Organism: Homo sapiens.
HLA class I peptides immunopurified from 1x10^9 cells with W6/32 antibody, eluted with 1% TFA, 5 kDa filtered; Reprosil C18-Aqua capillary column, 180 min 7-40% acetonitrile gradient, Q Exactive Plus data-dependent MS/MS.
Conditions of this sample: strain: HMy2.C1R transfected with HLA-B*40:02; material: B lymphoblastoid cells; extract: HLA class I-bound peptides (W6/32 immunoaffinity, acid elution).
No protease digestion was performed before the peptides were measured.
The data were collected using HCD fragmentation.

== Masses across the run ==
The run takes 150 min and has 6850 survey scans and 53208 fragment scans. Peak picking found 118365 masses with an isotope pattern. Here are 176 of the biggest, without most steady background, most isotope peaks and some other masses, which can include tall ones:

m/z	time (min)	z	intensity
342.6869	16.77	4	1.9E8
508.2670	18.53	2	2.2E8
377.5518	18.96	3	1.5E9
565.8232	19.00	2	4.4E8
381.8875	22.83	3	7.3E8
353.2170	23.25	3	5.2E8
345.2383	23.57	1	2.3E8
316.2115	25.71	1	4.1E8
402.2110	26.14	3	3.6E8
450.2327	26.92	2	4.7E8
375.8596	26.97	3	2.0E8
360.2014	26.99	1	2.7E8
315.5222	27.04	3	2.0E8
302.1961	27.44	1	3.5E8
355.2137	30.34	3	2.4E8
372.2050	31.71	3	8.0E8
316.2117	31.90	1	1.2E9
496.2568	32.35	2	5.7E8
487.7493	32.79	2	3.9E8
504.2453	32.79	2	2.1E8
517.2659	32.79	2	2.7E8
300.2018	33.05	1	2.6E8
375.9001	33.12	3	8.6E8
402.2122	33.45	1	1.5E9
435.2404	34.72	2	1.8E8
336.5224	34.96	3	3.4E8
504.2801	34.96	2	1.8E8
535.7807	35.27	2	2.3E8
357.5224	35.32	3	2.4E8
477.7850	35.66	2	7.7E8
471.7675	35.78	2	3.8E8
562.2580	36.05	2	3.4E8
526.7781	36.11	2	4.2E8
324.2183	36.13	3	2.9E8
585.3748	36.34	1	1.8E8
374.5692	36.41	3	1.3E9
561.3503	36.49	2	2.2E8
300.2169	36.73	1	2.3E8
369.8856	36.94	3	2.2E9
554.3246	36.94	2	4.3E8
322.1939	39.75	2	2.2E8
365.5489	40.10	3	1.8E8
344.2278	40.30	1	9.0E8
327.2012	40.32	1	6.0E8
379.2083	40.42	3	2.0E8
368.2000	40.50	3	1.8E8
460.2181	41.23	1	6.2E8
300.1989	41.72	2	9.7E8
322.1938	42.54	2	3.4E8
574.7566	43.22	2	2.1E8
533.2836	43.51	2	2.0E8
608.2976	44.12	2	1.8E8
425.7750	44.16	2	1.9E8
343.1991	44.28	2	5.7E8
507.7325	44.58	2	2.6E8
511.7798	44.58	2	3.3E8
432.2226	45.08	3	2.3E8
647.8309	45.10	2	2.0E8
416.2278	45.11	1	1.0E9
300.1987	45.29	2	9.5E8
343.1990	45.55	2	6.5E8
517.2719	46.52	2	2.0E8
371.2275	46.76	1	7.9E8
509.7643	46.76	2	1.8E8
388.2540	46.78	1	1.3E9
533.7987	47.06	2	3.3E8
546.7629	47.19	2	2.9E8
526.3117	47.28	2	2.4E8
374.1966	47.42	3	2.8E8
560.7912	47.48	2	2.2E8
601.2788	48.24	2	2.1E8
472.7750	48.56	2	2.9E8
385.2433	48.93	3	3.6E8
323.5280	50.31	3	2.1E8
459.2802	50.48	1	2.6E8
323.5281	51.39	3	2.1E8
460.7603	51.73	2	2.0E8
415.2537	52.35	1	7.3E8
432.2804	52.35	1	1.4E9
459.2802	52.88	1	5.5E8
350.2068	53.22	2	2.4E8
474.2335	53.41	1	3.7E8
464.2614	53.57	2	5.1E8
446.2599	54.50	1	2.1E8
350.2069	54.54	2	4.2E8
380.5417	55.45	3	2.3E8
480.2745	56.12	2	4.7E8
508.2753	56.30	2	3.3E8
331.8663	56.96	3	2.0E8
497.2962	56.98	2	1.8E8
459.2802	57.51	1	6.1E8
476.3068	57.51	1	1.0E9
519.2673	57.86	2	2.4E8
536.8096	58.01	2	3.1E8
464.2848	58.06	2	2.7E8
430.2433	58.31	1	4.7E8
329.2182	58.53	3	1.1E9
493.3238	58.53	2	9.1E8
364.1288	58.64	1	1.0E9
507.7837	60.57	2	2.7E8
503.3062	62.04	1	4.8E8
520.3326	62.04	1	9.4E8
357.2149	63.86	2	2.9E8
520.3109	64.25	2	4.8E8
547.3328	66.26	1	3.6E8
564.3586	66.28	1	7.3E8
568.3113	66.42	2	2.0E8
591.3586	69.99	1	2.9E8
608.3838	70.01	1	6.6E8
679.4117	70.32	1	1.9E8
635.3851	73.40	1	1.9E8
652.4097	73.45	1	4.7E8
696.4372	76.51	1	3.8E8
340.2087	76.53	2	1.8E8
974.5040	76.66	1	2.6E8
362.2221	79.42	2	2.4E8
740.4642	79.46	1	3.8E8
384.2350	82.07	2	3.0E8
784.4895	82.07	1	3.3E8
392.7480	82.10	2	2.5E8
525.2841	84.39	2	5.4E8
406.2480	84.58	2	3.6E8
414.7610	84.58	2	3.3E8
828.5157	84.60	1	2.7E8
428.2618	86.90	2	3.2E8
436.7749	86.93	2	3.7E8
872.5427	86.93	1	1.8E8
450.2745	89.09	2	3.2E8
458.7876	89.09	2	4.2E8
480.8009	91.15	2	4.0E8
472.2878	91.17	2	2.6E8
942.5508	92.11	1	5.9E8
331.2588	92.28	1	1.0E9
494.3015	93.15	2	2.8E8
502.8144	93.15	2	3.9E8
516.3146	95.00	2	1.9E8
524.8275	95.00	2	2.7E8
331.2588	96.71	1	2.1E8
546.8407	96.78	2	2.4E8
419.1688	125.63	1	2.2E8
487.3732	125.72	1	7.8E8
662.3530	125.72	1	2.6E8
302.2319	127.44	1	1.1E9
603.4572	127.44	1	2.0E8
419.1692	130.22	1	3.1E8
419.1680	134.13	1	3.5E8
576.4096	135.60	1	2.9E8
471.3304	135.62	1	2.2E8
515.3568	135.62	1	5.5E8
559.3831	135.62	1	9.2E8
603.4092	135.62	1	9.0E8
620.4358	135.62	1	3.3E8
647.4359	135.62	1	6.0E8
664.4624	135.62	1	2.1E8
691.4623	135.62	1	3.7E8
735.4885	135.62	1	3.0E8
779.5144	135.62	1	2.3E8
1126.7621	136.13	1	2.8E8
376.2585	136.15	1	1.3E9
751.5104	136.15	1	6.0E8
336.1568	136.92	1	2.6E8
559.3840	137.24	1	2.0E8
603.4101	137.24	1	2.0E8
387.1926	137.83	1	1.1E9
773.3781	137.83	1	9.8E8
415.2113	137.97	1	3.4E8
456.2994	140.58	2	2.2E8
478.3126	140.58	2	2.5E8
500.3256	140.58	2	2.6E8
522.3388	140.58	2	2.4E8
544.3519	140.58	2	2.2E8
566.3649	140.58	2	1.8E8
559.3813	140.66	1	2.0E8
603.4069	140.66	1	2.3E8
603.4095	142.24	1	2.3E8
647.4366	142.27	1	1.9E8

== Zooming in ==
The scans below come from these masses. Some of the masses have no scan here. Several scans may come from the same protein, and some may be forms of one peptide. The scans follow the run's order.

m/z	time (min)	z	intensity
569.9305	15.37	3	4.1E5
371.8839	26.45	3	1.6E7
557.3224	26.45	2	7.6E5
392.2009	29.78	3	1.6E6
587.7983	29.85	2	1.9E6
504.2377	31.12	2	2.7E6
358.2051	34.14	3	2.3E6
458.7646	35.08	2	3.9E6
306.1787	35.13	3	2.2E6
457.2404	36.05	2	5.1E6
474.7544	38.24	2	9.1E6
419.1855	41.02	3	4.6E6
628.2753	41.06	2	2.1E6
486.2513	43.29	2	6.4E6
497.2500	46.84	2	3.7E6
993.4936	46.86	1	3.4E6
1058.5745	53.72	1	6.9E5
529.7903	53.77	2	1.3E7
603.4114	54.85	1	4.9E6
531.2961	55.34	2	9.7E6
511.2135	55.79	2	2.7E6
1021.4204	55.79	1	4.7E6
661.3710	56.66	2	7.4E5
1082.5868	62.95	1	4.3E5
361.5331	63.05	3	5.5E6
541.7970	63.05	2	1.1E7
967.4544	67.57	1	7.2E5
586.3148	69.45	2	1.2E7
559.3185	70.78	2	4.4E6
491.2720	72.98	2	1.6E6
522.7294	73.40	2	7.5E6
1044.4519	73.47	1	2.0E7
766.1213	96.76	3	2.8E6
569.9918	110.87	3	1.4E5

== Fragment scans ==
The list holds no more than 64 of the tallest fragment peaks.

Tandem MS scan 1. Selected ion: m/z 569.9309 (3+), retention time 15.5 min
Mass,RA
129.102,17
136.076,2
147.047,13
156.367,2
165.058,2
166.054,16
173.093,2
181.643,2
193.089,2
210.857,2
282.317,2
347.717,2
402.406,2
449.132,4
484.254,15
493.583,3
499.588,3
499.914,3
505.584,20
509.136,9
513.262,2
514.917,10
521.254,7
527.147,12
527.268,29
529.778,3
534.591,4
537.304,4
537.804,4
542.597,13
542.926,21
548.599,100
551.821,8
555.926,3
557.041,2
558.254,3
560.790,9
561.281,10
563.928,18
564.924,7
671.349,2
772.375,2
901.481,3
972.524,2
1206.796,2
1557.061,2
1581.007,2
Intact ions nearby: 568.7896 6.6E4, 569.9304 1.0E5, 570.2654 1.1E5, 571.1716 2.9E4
Fragment assignments: no ion series assigned
Assignment: no peptide assigned

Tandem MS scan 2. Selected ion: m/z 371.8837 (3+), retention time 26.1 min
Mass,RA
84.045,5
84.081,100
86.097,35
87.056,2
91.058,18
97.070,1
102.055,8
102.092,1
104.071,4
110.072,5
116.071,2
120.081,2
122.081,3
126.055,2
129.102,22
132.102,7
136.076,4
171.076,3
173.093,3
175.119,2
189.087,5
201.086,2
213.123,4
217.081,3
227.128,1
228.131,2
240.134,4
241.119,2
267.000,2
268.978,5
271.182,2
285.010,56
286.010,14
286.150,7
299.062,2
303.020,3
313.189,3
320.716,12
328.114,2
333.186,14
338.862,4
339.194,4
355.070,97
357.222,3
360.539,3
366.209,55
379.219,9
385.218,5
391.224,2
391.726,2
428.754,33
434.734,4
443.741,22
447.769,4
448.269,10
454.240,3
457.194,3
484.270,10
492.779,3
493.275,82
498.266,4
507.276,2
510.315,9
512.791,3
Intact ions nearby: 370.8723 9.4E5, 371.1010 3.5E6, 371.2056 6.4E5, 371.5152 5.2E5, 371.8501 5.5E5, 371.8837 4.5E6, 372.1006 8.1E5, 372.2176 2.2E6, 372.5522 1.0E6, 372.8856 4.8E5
Fragment assignments:
* 320.716 = y5++
* 428.754 = y7++
* 493.275 = y8++
* 173.093 = b3++
* 510.315 = y4-NH3
* 484.270 = y8-H2O++
* 240.134 = b2-H2O
* 241.119 = b2-NH3
* 457.194 = b4-NH3
* 366.209 = precursor-NH3+++
* 84.045 = immonium E-H2O
* 84.081 = immonium K-NH3
* 86.097 = immonium L/I
* 102.055 = immonium E
Assignment: KESELPRRV
Estimated confidence: 0.98
Could also be: none found
Protein: Polymerase delta-interacting protein 3 (POLDIP3, Q9BY77)

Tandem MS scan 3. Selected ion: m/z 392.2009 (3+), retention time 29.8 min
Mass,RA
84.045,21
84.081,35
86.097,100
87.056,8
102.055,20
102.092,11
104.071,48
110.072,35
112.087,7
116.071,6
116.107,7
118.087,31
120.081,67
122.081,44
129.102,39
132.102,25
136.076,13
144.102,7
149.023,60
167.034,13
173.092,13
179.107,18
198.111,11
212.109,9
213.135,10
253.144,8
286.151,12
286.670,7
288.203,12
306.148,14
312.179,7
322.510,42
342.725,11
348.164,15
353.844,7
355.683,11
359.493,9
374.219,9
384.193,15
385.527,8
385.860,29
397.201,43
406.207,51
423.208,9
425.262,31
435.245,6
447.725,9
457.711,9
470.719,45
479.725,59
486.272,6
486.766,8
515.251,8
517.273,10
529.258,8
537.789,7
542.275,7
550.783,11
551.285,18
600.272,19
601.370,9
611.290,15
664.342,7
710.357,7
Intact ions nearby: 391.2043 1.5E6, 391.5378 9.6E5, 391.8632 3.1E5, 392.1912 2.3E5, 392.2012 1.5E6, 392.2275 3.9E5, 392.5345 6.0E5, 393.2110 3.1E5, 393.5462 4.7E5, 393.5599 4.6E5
Fragment assignments:
* 118.087 = y1
* 286.151 = b2
* 611.290 = b5
* 306.148 = b5++
* 710.357 = b6
* 355.683 = b6++
* 406.207 = b7++
* 479.725 = b8++
* 529.258 = b9++
* 397.201 = b7-H2O++
* 470.719 = b8-H2O++
* 84.045 = immonium E-H2O
* 102.055 = immonium E
* 110.072 = immonium H
* 112.087 = immonium R-NH3
Assignment: RETSHVTM(ox)VV
Estimated confidence: 0.99
Could also be: none found
Protein: E3 ubiquitin-protein transferase MAEA (MAEA, Q7L5Y9)

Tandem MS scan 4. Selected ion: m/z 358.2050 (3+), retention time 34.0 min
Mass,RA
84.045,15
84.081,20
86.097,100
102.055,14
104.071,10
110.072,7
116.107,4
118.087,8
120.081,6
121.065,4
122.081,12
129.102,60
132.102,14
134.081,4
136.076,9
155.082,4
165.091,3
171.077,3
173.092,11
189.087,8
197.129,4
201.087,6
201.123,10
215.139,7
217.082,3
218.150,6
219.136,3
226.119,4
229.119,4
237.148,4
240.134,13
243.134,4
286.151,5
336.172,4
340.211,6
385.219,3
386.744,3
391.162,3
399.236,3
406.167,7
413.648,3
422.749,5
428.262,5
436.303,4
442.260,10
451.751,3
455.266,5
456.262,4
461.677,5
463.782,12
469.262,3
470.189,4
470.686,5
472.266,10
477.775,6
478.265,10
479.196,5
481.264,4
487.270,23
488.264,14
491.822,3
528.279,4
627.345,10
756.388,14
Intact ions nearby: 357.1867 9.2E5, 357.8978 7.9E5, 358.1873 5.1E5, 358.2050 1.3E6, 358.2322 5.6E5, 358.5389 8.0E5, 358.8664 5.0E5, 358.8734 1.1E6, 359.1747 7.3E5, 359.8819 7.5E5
Fragment assignments:
* 218.150 = y2
* 422.749 = y7++
* 487.270 = y8++
* 229.119 = b2
* 385.219 = b3
* 627.345 = b5
* 478.265 = y8-H2O++
* 201.123 = a2
* 399.236 = int ERL
* 528.279 = int ERLE
* 84.045 = immonium E-H2O
* 84.081 = immonium K-NH3
* 86.097 = immonium L/I
* 102.055 = immonium E
Assignment: VERLEVEKA
Estimated confidence: 0.98
Could also be: none found
Protein: Vigilin (HDLBP, Q00341)

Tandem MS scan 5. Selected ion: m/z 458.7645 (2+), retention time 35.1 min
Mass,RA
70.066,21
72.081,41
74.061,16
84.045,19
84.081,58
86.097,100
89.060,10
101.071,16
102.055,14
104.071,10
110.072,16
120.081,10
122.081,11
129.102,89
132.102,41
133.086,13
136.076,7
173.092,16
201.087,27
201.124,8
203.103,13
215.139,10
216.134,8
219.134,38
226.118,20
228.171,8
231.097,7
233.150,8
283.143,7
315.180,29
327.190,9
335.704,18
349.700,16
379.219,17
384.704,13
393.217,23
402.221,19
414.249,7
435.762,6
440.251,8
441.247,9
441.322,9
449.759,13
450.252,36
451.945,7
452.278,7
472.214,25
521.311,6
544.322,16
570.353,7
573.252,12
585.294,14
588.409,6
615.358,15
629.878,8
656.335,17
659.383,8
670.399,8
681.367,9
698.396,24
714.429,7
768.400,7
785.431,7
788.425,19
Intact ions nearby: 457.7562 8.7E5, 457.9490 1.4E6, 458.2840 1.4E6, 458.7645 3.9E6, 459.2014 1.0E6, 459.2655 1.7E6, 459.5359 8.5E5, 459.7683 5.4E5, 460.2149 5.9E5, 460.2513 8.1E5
Fragment assignments:
* 132.102 = y1
* 219.134 = y2
* 659.383 = y6
* 788.425 = y7
* 414.249 = b3
* 698.396 = b6
* 349.700 = b6++
* 785.431 = b7
* 393.217 = b7++
* 201.124 = y2-H2O
* 681.367 = b6-NH3
* 768.400 = b7-NH3
* 384.704 = b7-NH3++
* 670.399 = a6
* 449.759 = precursor-H2O++
* 450.252 = precursor-NH3++
* 84.045 = immonium E-H2O
* 84.081 = immonium K-NH3
* 86.097 = immonium L/I
* 102.055 = immonium E
Assignment: KERNGLSL
Estimated confidence: 0.99
Could also be: none found
Protein: Histone H1.5 (H1-5, P16401)

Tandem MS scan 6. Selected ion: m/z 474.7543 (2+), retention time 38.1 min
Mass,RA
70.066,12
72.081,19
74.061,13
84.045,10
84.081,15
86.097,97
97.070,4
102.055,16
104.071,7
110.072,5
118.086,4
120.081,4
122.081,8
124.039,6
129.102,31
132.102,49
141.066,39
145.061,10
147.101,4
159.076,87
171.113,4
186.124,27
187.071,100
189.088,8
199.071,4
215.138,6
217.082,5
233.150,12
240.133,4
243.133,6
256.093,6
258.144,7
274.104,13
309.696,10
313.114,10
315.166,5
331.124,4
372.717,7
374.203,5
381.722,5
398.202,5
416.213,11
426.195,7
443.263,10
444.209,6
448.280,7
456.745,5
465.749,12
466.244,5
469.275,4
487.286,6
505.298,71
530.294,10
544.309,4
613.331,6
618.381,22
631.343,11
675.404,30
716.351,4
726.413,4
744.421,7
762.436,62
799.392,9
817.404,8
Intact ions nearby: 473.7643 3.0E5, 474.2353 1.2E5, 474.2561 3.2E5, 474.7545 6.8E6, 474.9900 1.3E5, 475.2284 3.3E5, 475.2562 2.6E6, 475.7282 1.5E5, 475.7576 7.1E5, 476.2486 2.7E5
Fragment assignments:
* 132.102 = y1
* 233.150 = y2
* 448.280 = y4
* 505.298 = y5
* 618.381 = y6
* 309.696 = y6++
* 675.404 = y7
* 762.436 = y8
* 381.722 = y8++
* 187.071 = b2
* 274.104 = b3
* 331.124 = b4
* 444.209 = b5
* 315.166 = b7++
* 716.351 = b8
* 817.404 = b9
* 215.138 = y2-H2O
* 487.286 = y5-H2O
* 744.421 = y8-H2O
* 372.717 = y8-H2O++
* 256.093 = b3-H2O
* 313.114 = b4-H2O
* 426.195 = b5-H2O
* 799.392 = b9-H2O
* 159.076 = a2
* 416.213 = a5
* 465.749 = precursor-H2O++
* 466.244 = precursor-NH3++
* 145.061 = int SG
* 171.113 = int GL
* 186.124 = int GK
* 189.088 = int ST
* 199.071 = int ES-H2O
* 217.082 = int ES
* 240.133 = int SGL-H2O
* 258.144 = int SGL
* 374.203 = int GKST
* 74.061 = immonium T
* 84.045 = immonium E-H2O
* 84.081 = immonium K-NH3
* 86.097 = immonium L/I
* 102.055 = immonium E
Assignment: GESGLGKSTL
Estimated confidence: 0.99
Could also be: none found
Protein: Septin-1 (SEPTIN1, Q8WYJ6) (or a close relative)

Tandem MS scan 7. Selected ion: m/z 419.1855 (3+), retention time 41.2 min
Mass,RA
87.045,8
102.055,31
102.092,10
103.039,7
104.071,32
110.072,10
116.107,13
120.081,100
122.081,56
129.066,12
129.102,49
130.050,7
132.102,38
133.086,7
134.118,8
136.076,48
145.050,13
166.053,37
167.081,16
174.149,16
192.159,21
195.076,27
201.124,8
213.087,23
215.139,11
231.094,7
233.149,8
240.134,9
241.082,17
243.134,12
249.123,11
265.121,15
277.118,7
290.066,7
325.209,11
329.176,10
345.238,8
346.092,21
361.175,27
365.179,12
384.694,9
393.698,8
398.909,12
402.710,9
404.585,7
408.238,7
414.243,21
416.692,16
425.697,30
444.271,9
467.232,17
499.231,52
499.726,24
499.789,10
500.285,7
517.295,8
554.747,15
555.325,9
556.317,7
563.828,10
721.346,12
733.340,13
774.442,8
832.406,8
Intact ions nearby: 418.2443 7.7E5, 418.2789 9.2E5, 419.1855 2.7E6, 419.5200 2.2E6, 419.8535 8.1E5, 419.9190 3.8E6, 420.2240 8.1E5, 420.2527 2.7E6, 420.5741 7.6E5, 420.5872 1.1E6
Fragment assignments:
* 166.053 = y1
* 265.121 = y2
* 721.346 = y5
* 361.175 = y5++
* 425.697 = y6++
* 499.231 = y7++
* 201.124 = y2-CH4SO
* 329.176 = y5-CH4SO++
* 393.698 = y6-CH4SO++
* 416.692 = y6-H2O++
* 467.232 = y7-CH4SO++
* 554.747 = y8-H2O++
* 241.082 = b2-H2O
* 102.055 = a1
* 231.094 = a2
* 110.072 = immonium H
* 120.081 = immonium F
* 136.076 = immonium Y
Assignment: EEFEYRHVM(ox)
Estimated confidence: 0.99
Could also be: none found
Protein: Cyclin-dependent kinases regulatory subunit 1 (CKS1B, P61024)

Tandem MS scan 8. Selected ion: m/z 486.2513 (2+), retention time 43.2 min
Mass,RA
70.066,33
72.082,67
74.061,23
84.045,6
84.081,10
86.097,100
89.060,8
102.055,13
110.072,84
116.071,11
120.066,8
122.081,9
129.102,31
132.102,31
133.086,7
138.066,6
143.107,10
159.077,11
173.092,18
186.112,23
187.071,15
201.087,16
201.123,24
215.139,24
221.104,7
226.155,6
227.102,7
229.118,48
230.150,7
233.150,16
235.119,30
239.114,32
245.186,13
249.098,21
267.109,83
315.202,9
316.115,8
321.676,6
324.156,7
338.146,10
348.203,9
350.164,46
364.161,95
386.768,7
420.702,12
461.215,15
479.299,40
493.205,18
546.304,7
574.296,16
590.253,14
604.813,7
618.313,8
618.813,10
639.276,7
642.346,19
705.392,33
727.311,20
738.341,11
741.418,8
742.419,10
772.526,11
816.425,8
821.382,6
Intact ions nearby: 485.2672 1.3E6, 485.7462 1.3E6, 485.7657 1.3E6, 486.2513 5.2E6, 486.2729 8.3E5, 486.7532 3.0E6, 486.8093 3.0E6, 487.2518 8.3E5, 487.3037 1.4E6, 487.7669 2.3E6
Fragment assignments:
* 132.102 = y1
* 245.186 = y2
* 479.299 = y4
* 705.392 = y6
* 267.109 = b2
* 364.161 = b3
* 493.205 = b4
* 590.253 = b5
* 727.311 = b6
* 420.702 = b7++
* 816.425 = y7-H2O
* 249.098 = b2-H2O
* 239.114 = a2
* 227.102 = int EP
* 235.119 = int PH
* 324.156 = int PEP
* 348.203 = int PHI
* 461.215 = int PEPH
* 574.296 = int PEPHI
* 70.066 = immonium P
* 84.045 = immonium E-H2O
* 86.097 = immonium L/I
* 102.055 = immonium E
* 110.072 = immonium H
Assignment: HEPEPHIL
Estimated confidence: 0.99
Could also be: none found
Protein: Cyclin-dependent kinases regulatory subunit 1 (CKS1B, P61024) (or a close relative)

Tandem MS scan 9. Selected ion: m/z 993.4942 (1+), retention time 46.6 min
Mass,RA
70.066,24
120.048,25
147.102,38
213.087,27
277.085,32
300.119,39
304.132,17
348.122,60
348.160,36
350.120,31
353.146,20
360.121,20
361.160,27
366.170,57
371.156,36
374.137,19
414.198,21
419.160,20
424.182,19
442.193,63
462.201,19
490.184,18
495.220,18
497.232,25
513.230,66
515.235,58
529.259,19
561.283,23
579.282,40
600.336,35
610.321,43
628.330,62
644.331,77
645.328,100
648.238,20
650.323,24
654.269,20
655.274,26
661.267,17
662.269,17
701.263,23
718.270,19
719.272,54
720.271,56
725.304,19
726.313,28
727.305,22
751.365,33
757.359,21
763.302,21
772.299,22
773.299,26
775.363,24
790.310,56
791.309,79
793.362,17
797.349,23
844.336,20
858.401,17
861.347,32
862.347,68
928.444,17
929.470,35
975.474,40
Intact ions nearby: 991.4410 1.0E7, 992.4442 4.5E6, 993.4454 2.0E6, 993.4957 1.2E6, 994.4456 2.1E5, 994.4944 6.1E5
Fragment assignments:
* 366.170 = y3
* 579.282 = y6
* 650.323 = y7
* 751.365 = y8
* 529.259 = b6
* 628.330 = b7
* 775.363 = b8
* 348.160 = y3-H2O
* 610.321 = b7-H2O
* 757.359 = b8-H2O
* 858.401 = b9-H2O
* 600.336 = a7
* 975.474 = precursor-H2O
Assignment: IETAGGVM(ox)TV
Estimated confidence: 0.99
Could also be: none found
Protein: Heat shock cognate 71 kDa protein (HSPA8, P11142)

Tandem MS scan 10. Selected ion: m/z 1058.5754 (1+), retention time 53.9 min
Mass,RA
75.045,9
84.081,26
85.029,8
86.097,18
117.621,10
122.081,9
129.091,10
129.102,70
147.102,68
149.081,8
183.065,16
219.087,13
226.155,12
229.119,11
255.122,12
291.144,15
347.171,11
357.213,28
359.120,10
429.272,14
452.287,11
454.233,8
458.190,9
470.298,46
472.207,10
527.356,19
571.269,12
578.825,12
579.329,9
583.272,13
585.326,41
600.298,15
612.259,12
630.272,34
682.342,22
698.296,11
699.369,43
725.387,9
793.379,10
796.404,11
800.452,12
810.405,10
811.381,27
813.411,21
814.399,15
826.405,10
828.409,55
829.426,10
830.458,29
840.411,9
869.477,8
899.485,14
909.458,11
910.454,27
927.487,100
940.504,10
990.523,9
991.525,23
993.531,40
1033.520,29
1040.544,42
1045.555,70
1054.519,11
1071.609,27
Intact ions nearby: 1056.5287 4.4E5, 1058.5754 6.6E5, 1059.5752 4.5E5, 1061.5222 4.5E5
Fragment assignments:
* 830.458 = y7
* 229.119 = b2
* 357.213 = b3
* 470.298 = b4
* 585.326 = b5
* 699.369 = b6
* 828.409 = b7
* 927.487 = b8
* 571.269 = y5-H2O
* 452.287 = b4-H2O
* 682.342 = b6-NH3
* 810.405 = b7-H2O
* 811.381 = b7-NH3
* 910.454 = b8-NH3
* 899.485 = a8
* 359.120 = int DNE
* 458.190 = int DNEV
* 472.207 = int IDNE
* 84.081 = immonium K-NH3
* 86.097 = immonium L/I
Assignment: VEKIDNEVL
Estimated confidence: 0.99
Could also be: none found
Protein: Protein mono-ADP-ribosyltransferase PARP9 (PARP9, Q8IXQ6)

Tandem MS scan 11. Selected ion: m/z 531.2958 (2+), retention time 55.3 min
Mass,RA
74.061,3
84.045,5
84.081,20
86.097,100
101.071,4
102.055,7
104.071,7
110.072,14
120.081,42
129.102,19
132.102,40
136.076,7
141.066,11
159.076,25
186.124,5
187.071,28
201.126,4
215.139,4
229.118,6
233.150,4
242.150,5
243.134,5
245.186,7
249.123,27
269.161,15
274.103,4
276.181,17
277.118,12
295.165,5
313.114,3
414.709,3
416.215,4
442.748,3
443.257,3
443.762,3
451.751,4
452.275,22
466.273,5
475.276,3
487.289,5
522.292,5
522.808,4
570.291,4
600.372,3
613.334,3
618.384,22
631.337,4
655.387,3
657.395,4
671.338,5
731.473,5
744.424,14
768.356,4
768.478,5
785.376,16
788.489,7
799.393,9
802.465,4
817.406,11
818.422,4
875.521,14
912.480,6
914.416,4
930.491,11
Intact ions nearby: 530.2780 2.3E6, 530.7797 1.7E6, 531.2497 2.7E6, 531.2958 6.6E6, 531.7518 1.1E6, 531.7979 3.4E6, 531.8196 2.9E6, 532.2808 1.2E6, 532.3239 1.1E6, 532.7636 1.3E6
Compared with scan 6, the neutral mass is about 113.08 Da heavier. The peaks in common include that scan's b2, b3, b9 and y1. Moved by the same mass: scan 6's y5 to 618.384 (y6 here), y6 to 731.473 (y7 here), y7 to 788.489 (y8 here), y8 to 875.521 (y9 here).
Fragment assignments:
* 132.102 = y1
* 245.186 = y2
* 618.384 = y6
* 731.473 = y7
* 788.489 = y8
* 875.521 = y9
* 187.071 = b2
* 274.103 = b3
* 817.406 = b9
* 930.491 = b10
* 600.372 = y6-H2O
* 313.114 = b4-H2O
* 799.393 = b9-H2O
* 912.480 = b10-H2O
* 159.076 = a2
* 522.292 = precursor-H2O++
* 186.124 = int GK
* 215.139 = int TL
* 74.061 = immonium T
* 84.045 = immonium E-H2O
* 84.081 = immonium K-NH3
* 86.097 = immonium L/I
* 102.055 = immonium E
Assignment: GESGLGKSTLI
Estimated confidence: 0.99
Could also be: none found
Protein: Septin-1 (SEPTIN1, Q8WYJ6) (or a close relative)

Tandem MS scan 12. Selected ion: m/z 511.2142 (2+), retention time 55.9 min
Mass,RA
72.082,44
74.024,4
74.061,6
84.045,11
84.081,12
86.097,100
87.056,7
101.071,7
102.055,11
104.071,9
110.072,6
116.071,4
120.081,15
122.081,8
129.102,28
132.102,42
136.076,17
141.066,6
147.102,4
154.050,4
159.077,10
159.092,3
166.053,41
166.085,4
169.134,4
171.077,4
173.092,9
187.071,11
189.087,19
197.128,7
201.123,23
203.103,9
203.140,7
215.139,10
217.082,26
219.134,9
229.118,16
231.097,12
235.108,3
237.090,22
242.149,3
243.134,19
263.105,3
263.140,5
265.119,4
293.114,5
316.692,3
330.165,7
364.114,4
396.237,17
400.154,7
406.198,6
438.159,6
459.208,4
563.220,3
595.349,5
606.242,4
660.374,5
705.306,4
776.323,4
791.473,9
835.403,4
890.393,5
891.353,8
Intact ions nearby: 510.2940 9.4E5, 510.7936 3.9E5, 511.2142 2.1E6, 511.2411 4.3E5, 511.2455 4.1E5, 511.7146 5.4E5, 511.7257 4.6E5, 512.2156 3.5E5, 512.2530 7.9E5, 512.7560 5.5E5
Fragment assignments:
* 166.053 = y1
* 237.090 = y2
* 400.154 = y3
* 563.220 = y4
* 217.082 = b2
* 330.165 = b3
* 459.208 = b4
* 173.092 = y2-CH4SO
* 189.087 = a2
* 406.198 = int IEY
* 84.045 = immonium E-H2O
* 86.097 = immonium L/I
* 102.055 = immonium E
* 136.076 = immonium Y
Assignment: SEIEYYAM(ox)
Estimated confidence: 0.99
Could also be: none found
Protein: Large ribosomal subunit protein eL30 (RPL30, P62888)

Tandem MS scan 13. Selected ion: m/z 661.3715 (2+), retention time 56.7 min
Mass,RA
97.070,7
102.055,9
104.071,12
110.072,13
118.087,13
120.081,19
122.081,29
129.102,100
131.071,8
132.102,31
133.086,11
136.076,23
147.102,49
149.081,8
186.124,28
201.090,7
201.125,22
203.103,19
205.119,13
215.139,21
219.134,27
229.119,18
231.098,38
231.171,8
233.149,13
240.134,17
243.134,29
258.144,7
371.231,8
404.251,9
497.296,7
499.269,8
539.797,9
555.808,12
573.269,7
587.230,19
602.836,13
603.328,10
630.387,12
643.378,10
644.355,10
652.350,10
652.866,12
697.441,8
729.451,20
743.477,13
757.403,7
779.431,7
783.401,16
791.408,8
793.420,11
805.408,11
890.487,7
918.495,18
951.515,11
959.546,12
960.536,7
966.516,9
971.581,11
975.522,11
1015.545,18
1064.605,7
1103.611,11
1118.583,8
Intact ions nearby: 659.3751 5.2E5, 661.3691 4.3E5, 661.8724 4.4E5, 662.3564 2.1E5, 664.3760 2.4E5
Fragment assignments:
* 118.087 = y1
* 219.134 = y2
* 404.251 = y4
* 951.515 = y9
* 1064.605 = y10
* 258.144 = b2
* 371.231 = b3
* 805.408 = b7
* 918.495 = b8
* 975.522 = b9
* 1103.611 = b10
* 602.836 = b11++
* 201.125 = y2-H2O
* 240.134 = b2-H2O
* 652.866 = precursor-NH3++
* 102.055 = immonium E
* 136.076 = immonium Y
Assignment: KEIAEAYLGKTV
Estimated confidence: 0.99
Could also be: none found
Protein: Heat shock cognate 71 kDa protein (HSPA8, P11142)

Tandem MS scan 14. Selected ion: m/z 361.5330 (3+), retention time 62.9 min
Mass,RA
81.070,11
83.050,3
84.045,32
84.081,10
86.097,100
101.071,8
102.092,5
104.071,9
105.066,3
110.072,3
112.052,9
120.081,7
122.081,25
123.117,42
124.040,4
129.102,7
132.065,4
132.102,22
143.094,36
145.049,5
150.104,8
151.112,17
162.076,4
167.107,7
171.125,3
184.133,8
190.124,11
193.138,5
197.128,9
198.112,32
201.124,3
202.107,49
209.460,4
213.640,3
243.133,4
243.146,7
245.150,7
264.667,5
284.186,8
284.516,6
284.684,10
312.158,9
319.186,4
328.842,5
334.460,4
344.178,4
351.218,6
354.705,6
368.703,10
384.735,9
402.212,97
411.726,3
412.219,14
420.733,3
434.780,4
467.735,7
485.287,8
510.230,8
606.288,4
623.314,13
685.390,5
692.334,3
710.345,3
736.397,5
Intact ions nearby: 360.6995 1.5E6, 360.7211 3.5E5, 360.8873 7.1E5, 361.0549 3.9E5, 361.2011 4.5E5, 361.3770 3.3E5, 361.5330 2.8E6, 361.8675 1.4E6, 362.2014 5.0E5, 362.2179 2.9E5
Fragment assignments:
* 132.102 = y1
* 510.230 = b4
* 623.314 = b5
* 312.158 = b5++
* 736.397 = b6
* 368.703 = b6++
* 412.219 = b7++
* 243.133 = y2-NH3
* 606.288 = b5-NH3
* 467.735 = b8-NH3++
* 84.045 = immonium E-H2O
* 84.081 = immonium K-NH3
* 86.097 = immonium L/I
* 101.071 = immonium Q
* 110.072 = immonium H
Assignment: KEHDILSQL
Estimated confidence: 0.99
Could also be: none found
Protein: Protein mono-ADP-ribosyltransferase PARP9 (PARP9, Q8IXQ6)

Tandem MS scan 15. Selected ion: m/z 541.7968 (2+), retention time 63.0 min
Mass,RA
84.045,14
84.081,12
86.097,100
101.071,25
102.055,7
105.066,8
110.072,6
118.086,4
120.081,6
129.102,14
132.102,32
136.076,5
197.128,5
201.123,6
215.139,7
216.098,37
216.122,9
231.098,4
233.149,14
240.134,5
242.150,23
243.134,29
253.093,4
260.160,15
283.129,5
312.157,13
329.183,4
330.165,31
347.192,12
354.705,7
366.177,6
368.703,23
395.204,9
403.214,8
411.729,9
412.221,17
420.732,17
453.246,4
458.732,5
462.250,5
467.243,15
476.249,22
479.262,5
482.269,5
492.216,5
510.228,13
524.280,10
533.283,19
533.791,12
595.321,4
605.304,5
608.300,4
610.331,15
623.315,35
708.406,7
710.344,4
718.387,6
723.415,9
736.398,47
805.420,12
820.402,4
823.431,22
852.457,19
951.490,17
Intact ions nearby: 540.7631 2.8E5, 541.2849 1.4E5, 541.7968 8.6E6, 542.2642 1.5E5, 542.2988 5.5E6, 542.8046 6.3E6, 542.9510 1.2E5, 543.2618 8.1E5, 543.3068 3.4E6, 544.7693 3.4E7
The same neutral mass as scan 14, in a different charge state and at about the same time. The peaks in common include that scan's b4, b5, b5++, b6, b6++, b7++ and y1.
Fragment assignments:
* 132.102 = y1
* 260.160 = y2
* 347.192 = y3
* 395.204 = b3
* 510.228 = b4
* 623.315 = b5
* 312.157 = b5++
* 736.398 = b6
* 368.703 = b6++
* 823.431 = b7
* 412.221 = b7++
* 951.490 = b8
* 476.249 = b8++
* 242.150 = y2-H2O
* 243.134 = y2-NH3
* 329.183 = y3-H2O
* 330.165 = y3-NH3
* 240.134 = b2-H2O
* 492.216 = b4-H2O
* 605.304 = b5-H2O
* 718.387 = b6-H2O
* 805.420 = b7-H2O
* 403.214 = b7-H2O++
* 467.243 = b8-H2O++
* 595.321 = a5
* 708.406 = a6
* 533.283 = precursor-NH3++
* 201.123 = int LS
* 216.098 = int SQ
* 253.093 = int HD
* 366.177 = int HDI
* 479.262 = int HDIL
* 84.045 = immonium E-H2O
* 84.081 = immonium K-NH3
* 86.097 = immonium L/I
* 101.071 = immonium Q
* 102.055 = immonium E
* 110.072 = immonium H
Assignment: KEHDILSQL
Estimated confidence: 0.99
Could also be: none found
Protein: Protein mono-ADP-ribosyltransferase PARP9 (PARP9, Q8IXQ6)

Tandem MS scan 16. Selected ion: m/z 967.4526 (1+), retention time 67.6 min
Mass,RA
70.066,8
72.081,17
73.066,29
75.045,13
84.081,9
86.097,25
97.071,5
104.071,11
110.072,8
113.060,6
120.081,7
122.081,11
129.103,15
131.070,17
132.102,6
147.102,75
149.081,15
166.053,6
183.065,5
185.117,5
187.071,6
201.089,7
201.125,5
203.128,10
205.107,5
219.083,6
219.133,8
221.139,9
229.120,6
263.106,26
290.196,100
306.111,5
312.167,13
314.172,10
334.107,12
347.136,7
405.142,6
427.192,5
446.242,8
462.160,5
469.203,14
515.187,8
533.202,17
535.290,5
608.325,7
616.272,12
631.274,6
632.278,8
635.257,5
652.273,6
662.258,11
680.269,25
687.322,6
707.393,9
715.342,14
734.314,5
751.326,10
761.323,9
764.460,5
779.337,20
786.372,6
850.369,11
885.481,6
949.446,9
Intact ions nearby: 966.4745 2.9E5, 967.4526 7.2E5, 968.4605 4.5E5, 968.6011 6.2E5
Fragment assignments:
* 187.071 = b2
* 334.107 = b3
* 405.142 = b4
* 462.160 = b5
* 533.202 = b6
* 680.269 = b7
* 779.337 = b8
* 850.369 = b9
* 469.203 = b6-CH4SO
* 515.187 = b6-H2O
* 616.272 = b7-CH4SO
* 662.258 = b7-H2O
* 715.342 = b8-CH4SO
* 761.323 = b8-H2O
* 786.372 = b9-CH4SO
* 306.111 = a3
* 652.273 = a7
* 949.446 = precursor-H2O
* 347.136 = int M(ox)AGA
* 72.081 = immonium V
* 120.081 = immonium F
Assignment: GEM(ox)AGAFVAV
Estimated confidence: 0.99
Could also be: none found
Protein: High affinity copper uptake protein 1 (SLC31A1, O15431)

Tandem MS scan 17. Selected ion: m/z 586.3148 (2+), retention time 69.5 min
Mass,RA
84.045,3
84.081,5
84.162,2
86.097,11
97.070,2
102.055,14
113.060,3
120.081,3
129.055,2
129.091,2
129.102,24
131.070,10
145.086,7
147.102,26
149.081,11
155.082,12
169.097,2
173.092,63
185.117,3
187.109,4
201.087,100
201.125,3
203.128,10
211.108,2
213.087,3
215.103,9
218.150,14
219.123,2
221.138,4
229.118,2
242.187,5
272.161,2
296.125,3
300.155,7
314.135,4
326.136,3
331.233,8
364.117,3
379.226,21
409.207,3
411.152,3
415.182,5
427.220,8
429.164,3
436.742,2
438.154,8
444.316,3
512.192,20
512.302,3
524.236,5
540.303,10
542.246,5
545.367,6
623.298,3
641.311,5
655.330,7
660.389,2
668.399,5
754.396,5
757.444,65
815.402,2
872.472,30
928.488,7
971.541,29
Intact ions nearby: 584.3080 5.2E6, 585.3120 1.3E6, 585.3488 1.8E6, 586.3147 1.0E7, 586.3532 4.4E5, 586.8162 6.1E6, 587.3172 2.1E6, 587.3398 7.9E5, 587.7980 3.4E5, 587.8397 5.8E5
Fragment assignments:
* 218.150 = y2
* 331.233 = y3
* 444.316 = y4
* 545.367 = y5
* 660.389 = y6
* 757.444 = y7
* 379.226 = y7++
* 872.472 = y8
* 436.742 = y8++
* 971.541 = y9
* 201.087 = b2
* 300.155 = b3
* 415.182 = b4
* 201.125 = y2-NH3
* 173.092 = a2
* 272.161 = a3
* 187.109 = int VD-CO
* 211.108 = int EV-H2O
* 213.087 = int DP
* 215.103 = int VD
* 229.118 = int EV
* 242.187 = int LK
* 296.125 = int PDT-H2O
* 314.135 = int PDT
* 427.220 = int PDTI
* 429.164 = int DPDT
* 540.303 = int PDTIL
* 668.399 = int PDTILK
* 84.045 = immonium E-H2O
* 84.081 = immonium K-NH3
* 86.097 = immonium L/I
* 102.055 = immonium E
Assignment: AEVDPDTILKA
Estimated confidence: 0.99
Could also be: none found
Protein: Polymerase delta-interacting protein 3 (POLDIP3, Q9BY77)

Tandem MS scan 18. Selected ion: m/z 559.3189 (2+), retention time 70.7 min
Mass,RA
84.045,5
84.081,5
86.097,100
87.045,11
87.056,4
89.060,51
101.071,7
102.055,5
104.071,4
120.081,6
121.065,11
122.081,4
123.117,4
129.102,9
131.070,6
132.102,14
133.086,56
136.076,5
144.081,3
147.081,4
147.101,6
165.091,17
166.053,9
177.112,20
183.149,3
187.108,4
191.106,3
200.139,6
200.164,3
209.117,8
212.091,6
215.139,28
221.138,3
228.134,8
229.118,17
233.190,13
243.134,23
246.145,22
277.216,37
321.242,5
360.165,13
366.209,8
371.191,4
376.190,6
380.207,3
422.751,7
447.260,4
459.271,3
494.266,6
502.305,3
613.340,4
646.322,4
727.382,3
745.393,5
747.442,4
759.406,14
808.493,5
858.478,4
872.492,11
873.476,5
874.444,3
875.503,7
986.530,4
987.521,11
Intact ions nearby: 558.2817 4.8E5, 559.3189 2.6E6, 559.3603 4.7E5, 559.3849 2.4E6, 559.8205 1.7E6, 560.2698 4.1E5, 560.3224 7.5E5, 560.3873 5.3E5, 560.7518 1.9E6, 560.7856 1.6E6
Fragment assignments:
* 132.102 = y1
* 246.145 = y2
* 747.442 = y6
* 875.503 = y7
* 243.134 = b2
* 371.191 = b3
* 646.322 = b5
* 759.406 = b6
* 380.207 = b6++
* 872.492 = b7
* 986.530 = b8
* 228.134 = y2-H2O
* 229.118 = y2-NH3
* 858.478 = y7-NH3
* 987.521 = y8-NH3
* 494.266 = y8-NH3++
* 808.493 = b7-CH4SO
* 215.139 = a2
* 502.305 = int KM(ox)LL
* 84.045 = immonium E-H2O
* 84.081 = immonium K-NH3
* 86.097 = immonium L/I
* 87.056 = immonium N
* 101.071 = immonium Q
* 102.055 = immonium E
Assignment: LEQKM(ox)LLNL
Estimated confidence: 0.99
Could also be: none found
Protein: 26S proteasome non-ATPase regulatory subunit 14 (PSMD14, O00487)

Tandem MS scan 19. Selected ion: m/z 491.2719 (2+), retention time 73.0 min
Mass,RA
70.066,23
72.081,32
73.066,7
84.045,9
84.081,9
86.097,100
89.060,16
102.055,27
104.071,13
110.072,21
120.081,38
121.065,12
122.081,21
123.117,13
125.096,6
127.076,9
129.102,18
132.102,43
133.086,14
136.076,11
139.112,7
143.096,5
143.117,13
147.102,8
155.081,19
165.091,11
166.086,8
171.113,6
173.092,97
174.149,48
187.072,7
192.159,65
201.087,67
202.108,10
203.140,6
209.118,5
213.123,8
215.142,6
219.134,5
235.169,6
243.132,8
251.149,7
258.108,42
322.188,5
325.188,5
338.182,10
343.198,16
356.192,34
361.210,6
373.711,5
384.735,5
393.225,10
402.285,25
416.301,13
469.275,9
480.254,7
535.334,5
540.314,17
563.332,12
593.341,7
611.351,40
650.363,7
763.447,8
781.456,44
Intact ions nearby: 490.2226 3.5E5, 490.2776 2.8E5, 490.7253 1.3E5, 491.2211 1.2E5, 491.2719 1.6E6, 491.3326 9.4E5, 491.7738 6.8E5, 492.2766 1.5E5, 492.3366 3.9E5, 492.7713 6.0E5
Fragment assignments:
* 132.102 = y1
* 219.134 = y2
* 356.192 = y3
* 469.275 = y4
* 540.314 = y5
* 611.351 = y6
* 781.456 = y8
* 201.087 = b2
* 258.108 = b3
* 338.182 = y3-H2O
* 593.341 = y6-H2O
* 763.447 = y8-H2O
* 173.092 = a2
* 143.117 = int GL-CO
* 171.113 = int GL
* 187.072 = int EG
* 251.149 = int LH
* 322.188 = int ALH
* 393.225 = int AALH
* 84.045 = immonium E-H2O
* 86.097 = immonium L/I
* 102.055 = immonium E
* 110.072 = immonium H
Assignment: AEGLAALHSL
Estimated confidence: 0.99
Could also be: none found
Protein: MMS19 nucleotide excision repair protein homolog (MMS19, Q96T76)

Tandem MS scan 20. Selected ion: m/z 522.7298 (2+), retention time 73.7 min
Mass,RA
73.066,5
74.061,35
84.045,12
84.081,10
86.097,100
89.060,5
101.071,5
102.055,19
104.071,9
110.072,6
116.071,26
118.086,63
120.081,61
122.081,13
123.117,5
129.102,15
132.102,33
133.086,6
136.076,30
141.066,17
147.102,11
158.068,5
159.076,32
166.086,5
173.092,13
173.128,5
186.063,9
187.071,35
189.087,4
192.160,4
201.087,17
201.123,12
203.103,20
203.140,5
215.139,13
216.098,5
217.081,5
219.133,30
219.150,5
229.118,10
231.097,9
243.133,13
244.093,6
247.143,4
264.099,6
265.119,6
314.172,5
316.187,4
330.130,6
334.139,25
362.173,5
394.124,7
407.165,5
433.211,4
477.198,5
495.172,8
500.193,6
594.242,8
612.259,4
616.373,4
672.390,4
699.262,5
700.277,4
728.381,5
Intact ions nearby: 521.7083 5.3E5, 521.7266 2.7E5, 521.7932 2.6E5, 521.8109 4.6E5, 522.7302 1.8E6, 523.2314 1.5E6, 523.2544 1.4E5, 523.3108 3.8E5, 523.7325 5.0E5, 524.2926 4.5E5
Fragment assignments:
* 118.086 = y1
* 219.133 = y2
* 612.259 = y5
* 187.071 = b2
* 334.139 = b3
* 433.211 = b4
* 201.123 = y2-H2O
* 594.242 = y5-H2O
* 159.076 = a2
* 330.130 = int VDD
* 362.173 = int FVD
* 394.124 = int DDY
* 477.198 = int FVDD
* 495.172 = int DDYT
* 74.061 = immonium T
* 84.045 = immonium E-H2O
* 102.055 = immonium E
* 120.081 = immonium F
* 136.076 = immonium Y
Assignment: GEFVDDYTV
Estimated confidence: 0.99
Could also be: none found
Protein: 26S proteasome non-ATPase regulatory subunit 14 (PSMD14, O00487)

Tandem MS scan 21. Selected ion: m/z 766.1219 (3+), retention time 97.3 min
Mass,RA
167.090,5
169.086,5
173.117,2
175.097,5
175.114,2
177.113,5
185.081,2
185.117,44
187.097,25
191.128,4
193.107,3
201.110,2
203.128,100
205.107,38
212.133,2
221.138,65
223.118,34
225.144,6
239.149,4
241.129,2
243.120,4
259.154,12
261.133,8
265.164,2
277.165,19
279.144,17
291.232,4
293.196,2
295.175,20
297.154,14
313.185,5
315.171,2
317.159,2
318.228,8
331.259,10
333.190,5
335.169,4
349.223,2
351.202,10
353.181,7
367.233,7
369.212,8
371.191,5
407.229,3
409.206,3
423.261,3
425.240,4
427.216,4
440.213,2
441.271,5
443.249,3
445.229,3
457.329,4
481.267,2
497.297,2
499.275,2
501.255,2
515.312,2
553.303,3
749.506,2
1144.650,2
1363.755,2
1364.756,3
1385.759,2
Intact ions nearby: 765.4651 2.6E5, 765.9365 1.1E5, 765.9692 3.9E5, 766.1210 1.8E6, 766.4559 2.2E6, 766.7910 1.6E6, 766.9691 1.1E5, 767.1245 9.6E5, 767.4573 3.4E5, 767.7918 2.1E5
Fragment assignments: no ion series assigned
Assignment: not identified

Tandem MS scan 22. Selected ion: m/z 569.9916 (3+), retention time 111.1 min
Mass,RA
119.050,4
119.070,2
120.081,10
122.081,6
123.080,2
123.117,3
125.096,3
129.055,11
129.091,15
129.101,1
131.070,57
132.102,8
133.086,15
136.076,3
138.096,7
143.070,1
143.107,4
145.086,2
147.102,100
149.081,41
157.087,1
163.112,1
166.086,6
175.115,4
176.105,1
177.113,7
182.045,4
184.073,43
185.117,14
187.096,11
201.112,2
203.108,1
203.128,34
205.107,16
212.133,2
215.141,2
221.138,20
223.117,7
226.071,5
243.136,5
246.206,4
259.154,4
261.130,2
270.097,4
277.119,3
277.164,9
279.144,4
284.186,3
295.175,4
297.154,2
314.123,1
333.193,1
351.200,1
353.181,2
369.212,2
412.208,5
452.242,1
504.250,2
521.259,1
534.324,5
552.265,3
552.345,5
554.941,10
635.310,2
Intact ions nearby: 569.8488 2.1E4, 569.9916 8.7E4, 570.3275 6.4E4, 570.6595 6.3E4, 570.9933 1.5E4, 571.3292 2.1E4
Fragment assignments: no ion series assigned
Assignment: not identified

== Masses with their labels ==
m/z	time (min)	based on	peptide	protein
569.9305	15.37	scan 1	not assigned	-
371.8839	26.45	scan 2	KESELPRRV	POLDIP3
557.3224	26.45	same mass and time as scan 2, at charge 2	KESELPRRV	POLDIP3
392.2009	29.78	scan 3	RETSHVTM(ox)VV	MAEA
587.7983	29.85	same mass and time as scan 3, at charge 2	RETSHVTM(ox)VV	MAEA
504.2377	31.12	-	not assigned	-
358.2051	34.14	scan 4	VERLEVEKA	HDLBP
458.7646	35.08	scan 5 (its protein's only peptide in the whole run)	KERNGLSL	H1-5 (rests on one peptide)
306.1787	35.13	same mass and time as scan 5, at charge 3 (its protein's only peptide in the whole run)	KERNGLSL	H1-5 (rests on one peptide)
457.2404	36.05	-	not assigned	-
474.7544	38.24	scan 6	GESGLGKSTL	SEPTIN1 (or a close relative)
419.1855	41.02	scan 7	EEFEYRHVM(ox)	CKS1B
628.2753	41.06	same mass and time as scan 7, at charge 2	EEFEYRHVM(ox)	CKS1B
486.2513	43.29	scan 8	HEPEPHIL	CKS1B (or a close relative)
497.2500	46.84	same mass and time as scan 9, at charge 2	IETAGGVM(ox)TV	HSPA8
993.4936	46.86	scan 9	IETAGGVM(ox)TV	HSPA8
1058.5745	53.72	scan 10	VEKIDNEVL	PARP9
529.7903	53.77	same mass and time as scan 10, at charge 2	VEKIDNEVL	PARP9
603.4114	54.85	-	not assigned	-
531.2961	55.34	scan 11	GESGLGKSTLI	SEPTIN1 (or a close relative)
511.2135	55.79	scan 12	SEIEYYAM(ox)	RPL30
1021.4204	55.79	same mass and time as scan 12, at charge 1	SEIEYYAM(ox)	RPL30
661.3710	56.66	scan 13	KEIAEAYLGKTV	HSPA8
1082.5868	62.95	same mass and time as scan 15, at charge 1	KEHDILSQL	PARP9
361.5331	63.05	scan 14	KEHDILSQL	PARP9
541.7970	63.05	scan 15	KEHDILSQL	PARP9
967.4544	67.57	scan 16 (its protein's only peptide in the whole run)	GEM(ox)AGAFVAV	SLC31A1 (rests on one peptide)
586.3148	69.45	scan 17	AEVDPDTILKA	POLDIP3
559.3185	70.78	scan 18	LEQKM(ox)LLNL	PSMD14
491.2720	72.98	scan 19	AEGLAALHSL	MMS19
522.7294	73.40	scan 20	GEFVDDYTV	PSMD14
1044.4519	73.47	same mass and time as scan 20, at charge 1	GEFVDDYTV	PSMD14
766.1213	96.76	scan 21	not assigned	-
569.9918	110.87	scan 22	not assigned	-

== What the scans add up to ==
- Scans 2 and 17: 2 peptides of Polymerase delta-interacting protein 3 (POLDIP3, Q9BY77). These scans cover residues 373-381 and 391-401 of its 421 residues.
- Scans 6 and 11: 2 peptides of Septin-1 (SEPTIN1, Q8WYJ6). These scans cover residues 37-47 of its 372 residues. Each could also come from a close relative.
- Scans 7 and 8: 2 peptides of Cyclin-dependent kinases regulatory subunit 1 (CKS1B, P61024). These scans cover residues 15-23 and 60-67 of its 79 residues. 1 of the peptides could also come from a close relative.
- Scans 9 and 13: 2 peptides of Heat shock cognate 71 kDa protein (HSPA8, P11142). These scans cover residues 128-139 and 403-412 of its 646 residues.
- Scans 10, 14 and 15: 2 peptides of Protein mono-ADP-ribosyltransferase PARP9 (PARP9, Q8IXQ6). These scans cover residues 557-565 and 671-679 of its 854 residues.
- Scans 18 and 20: 2 peptides of 26S proteasome non-ATPase regulatory subunit 14 (PSMD14, O00487). These scans cover residues 59-67 and 212-220 of its 310 residues.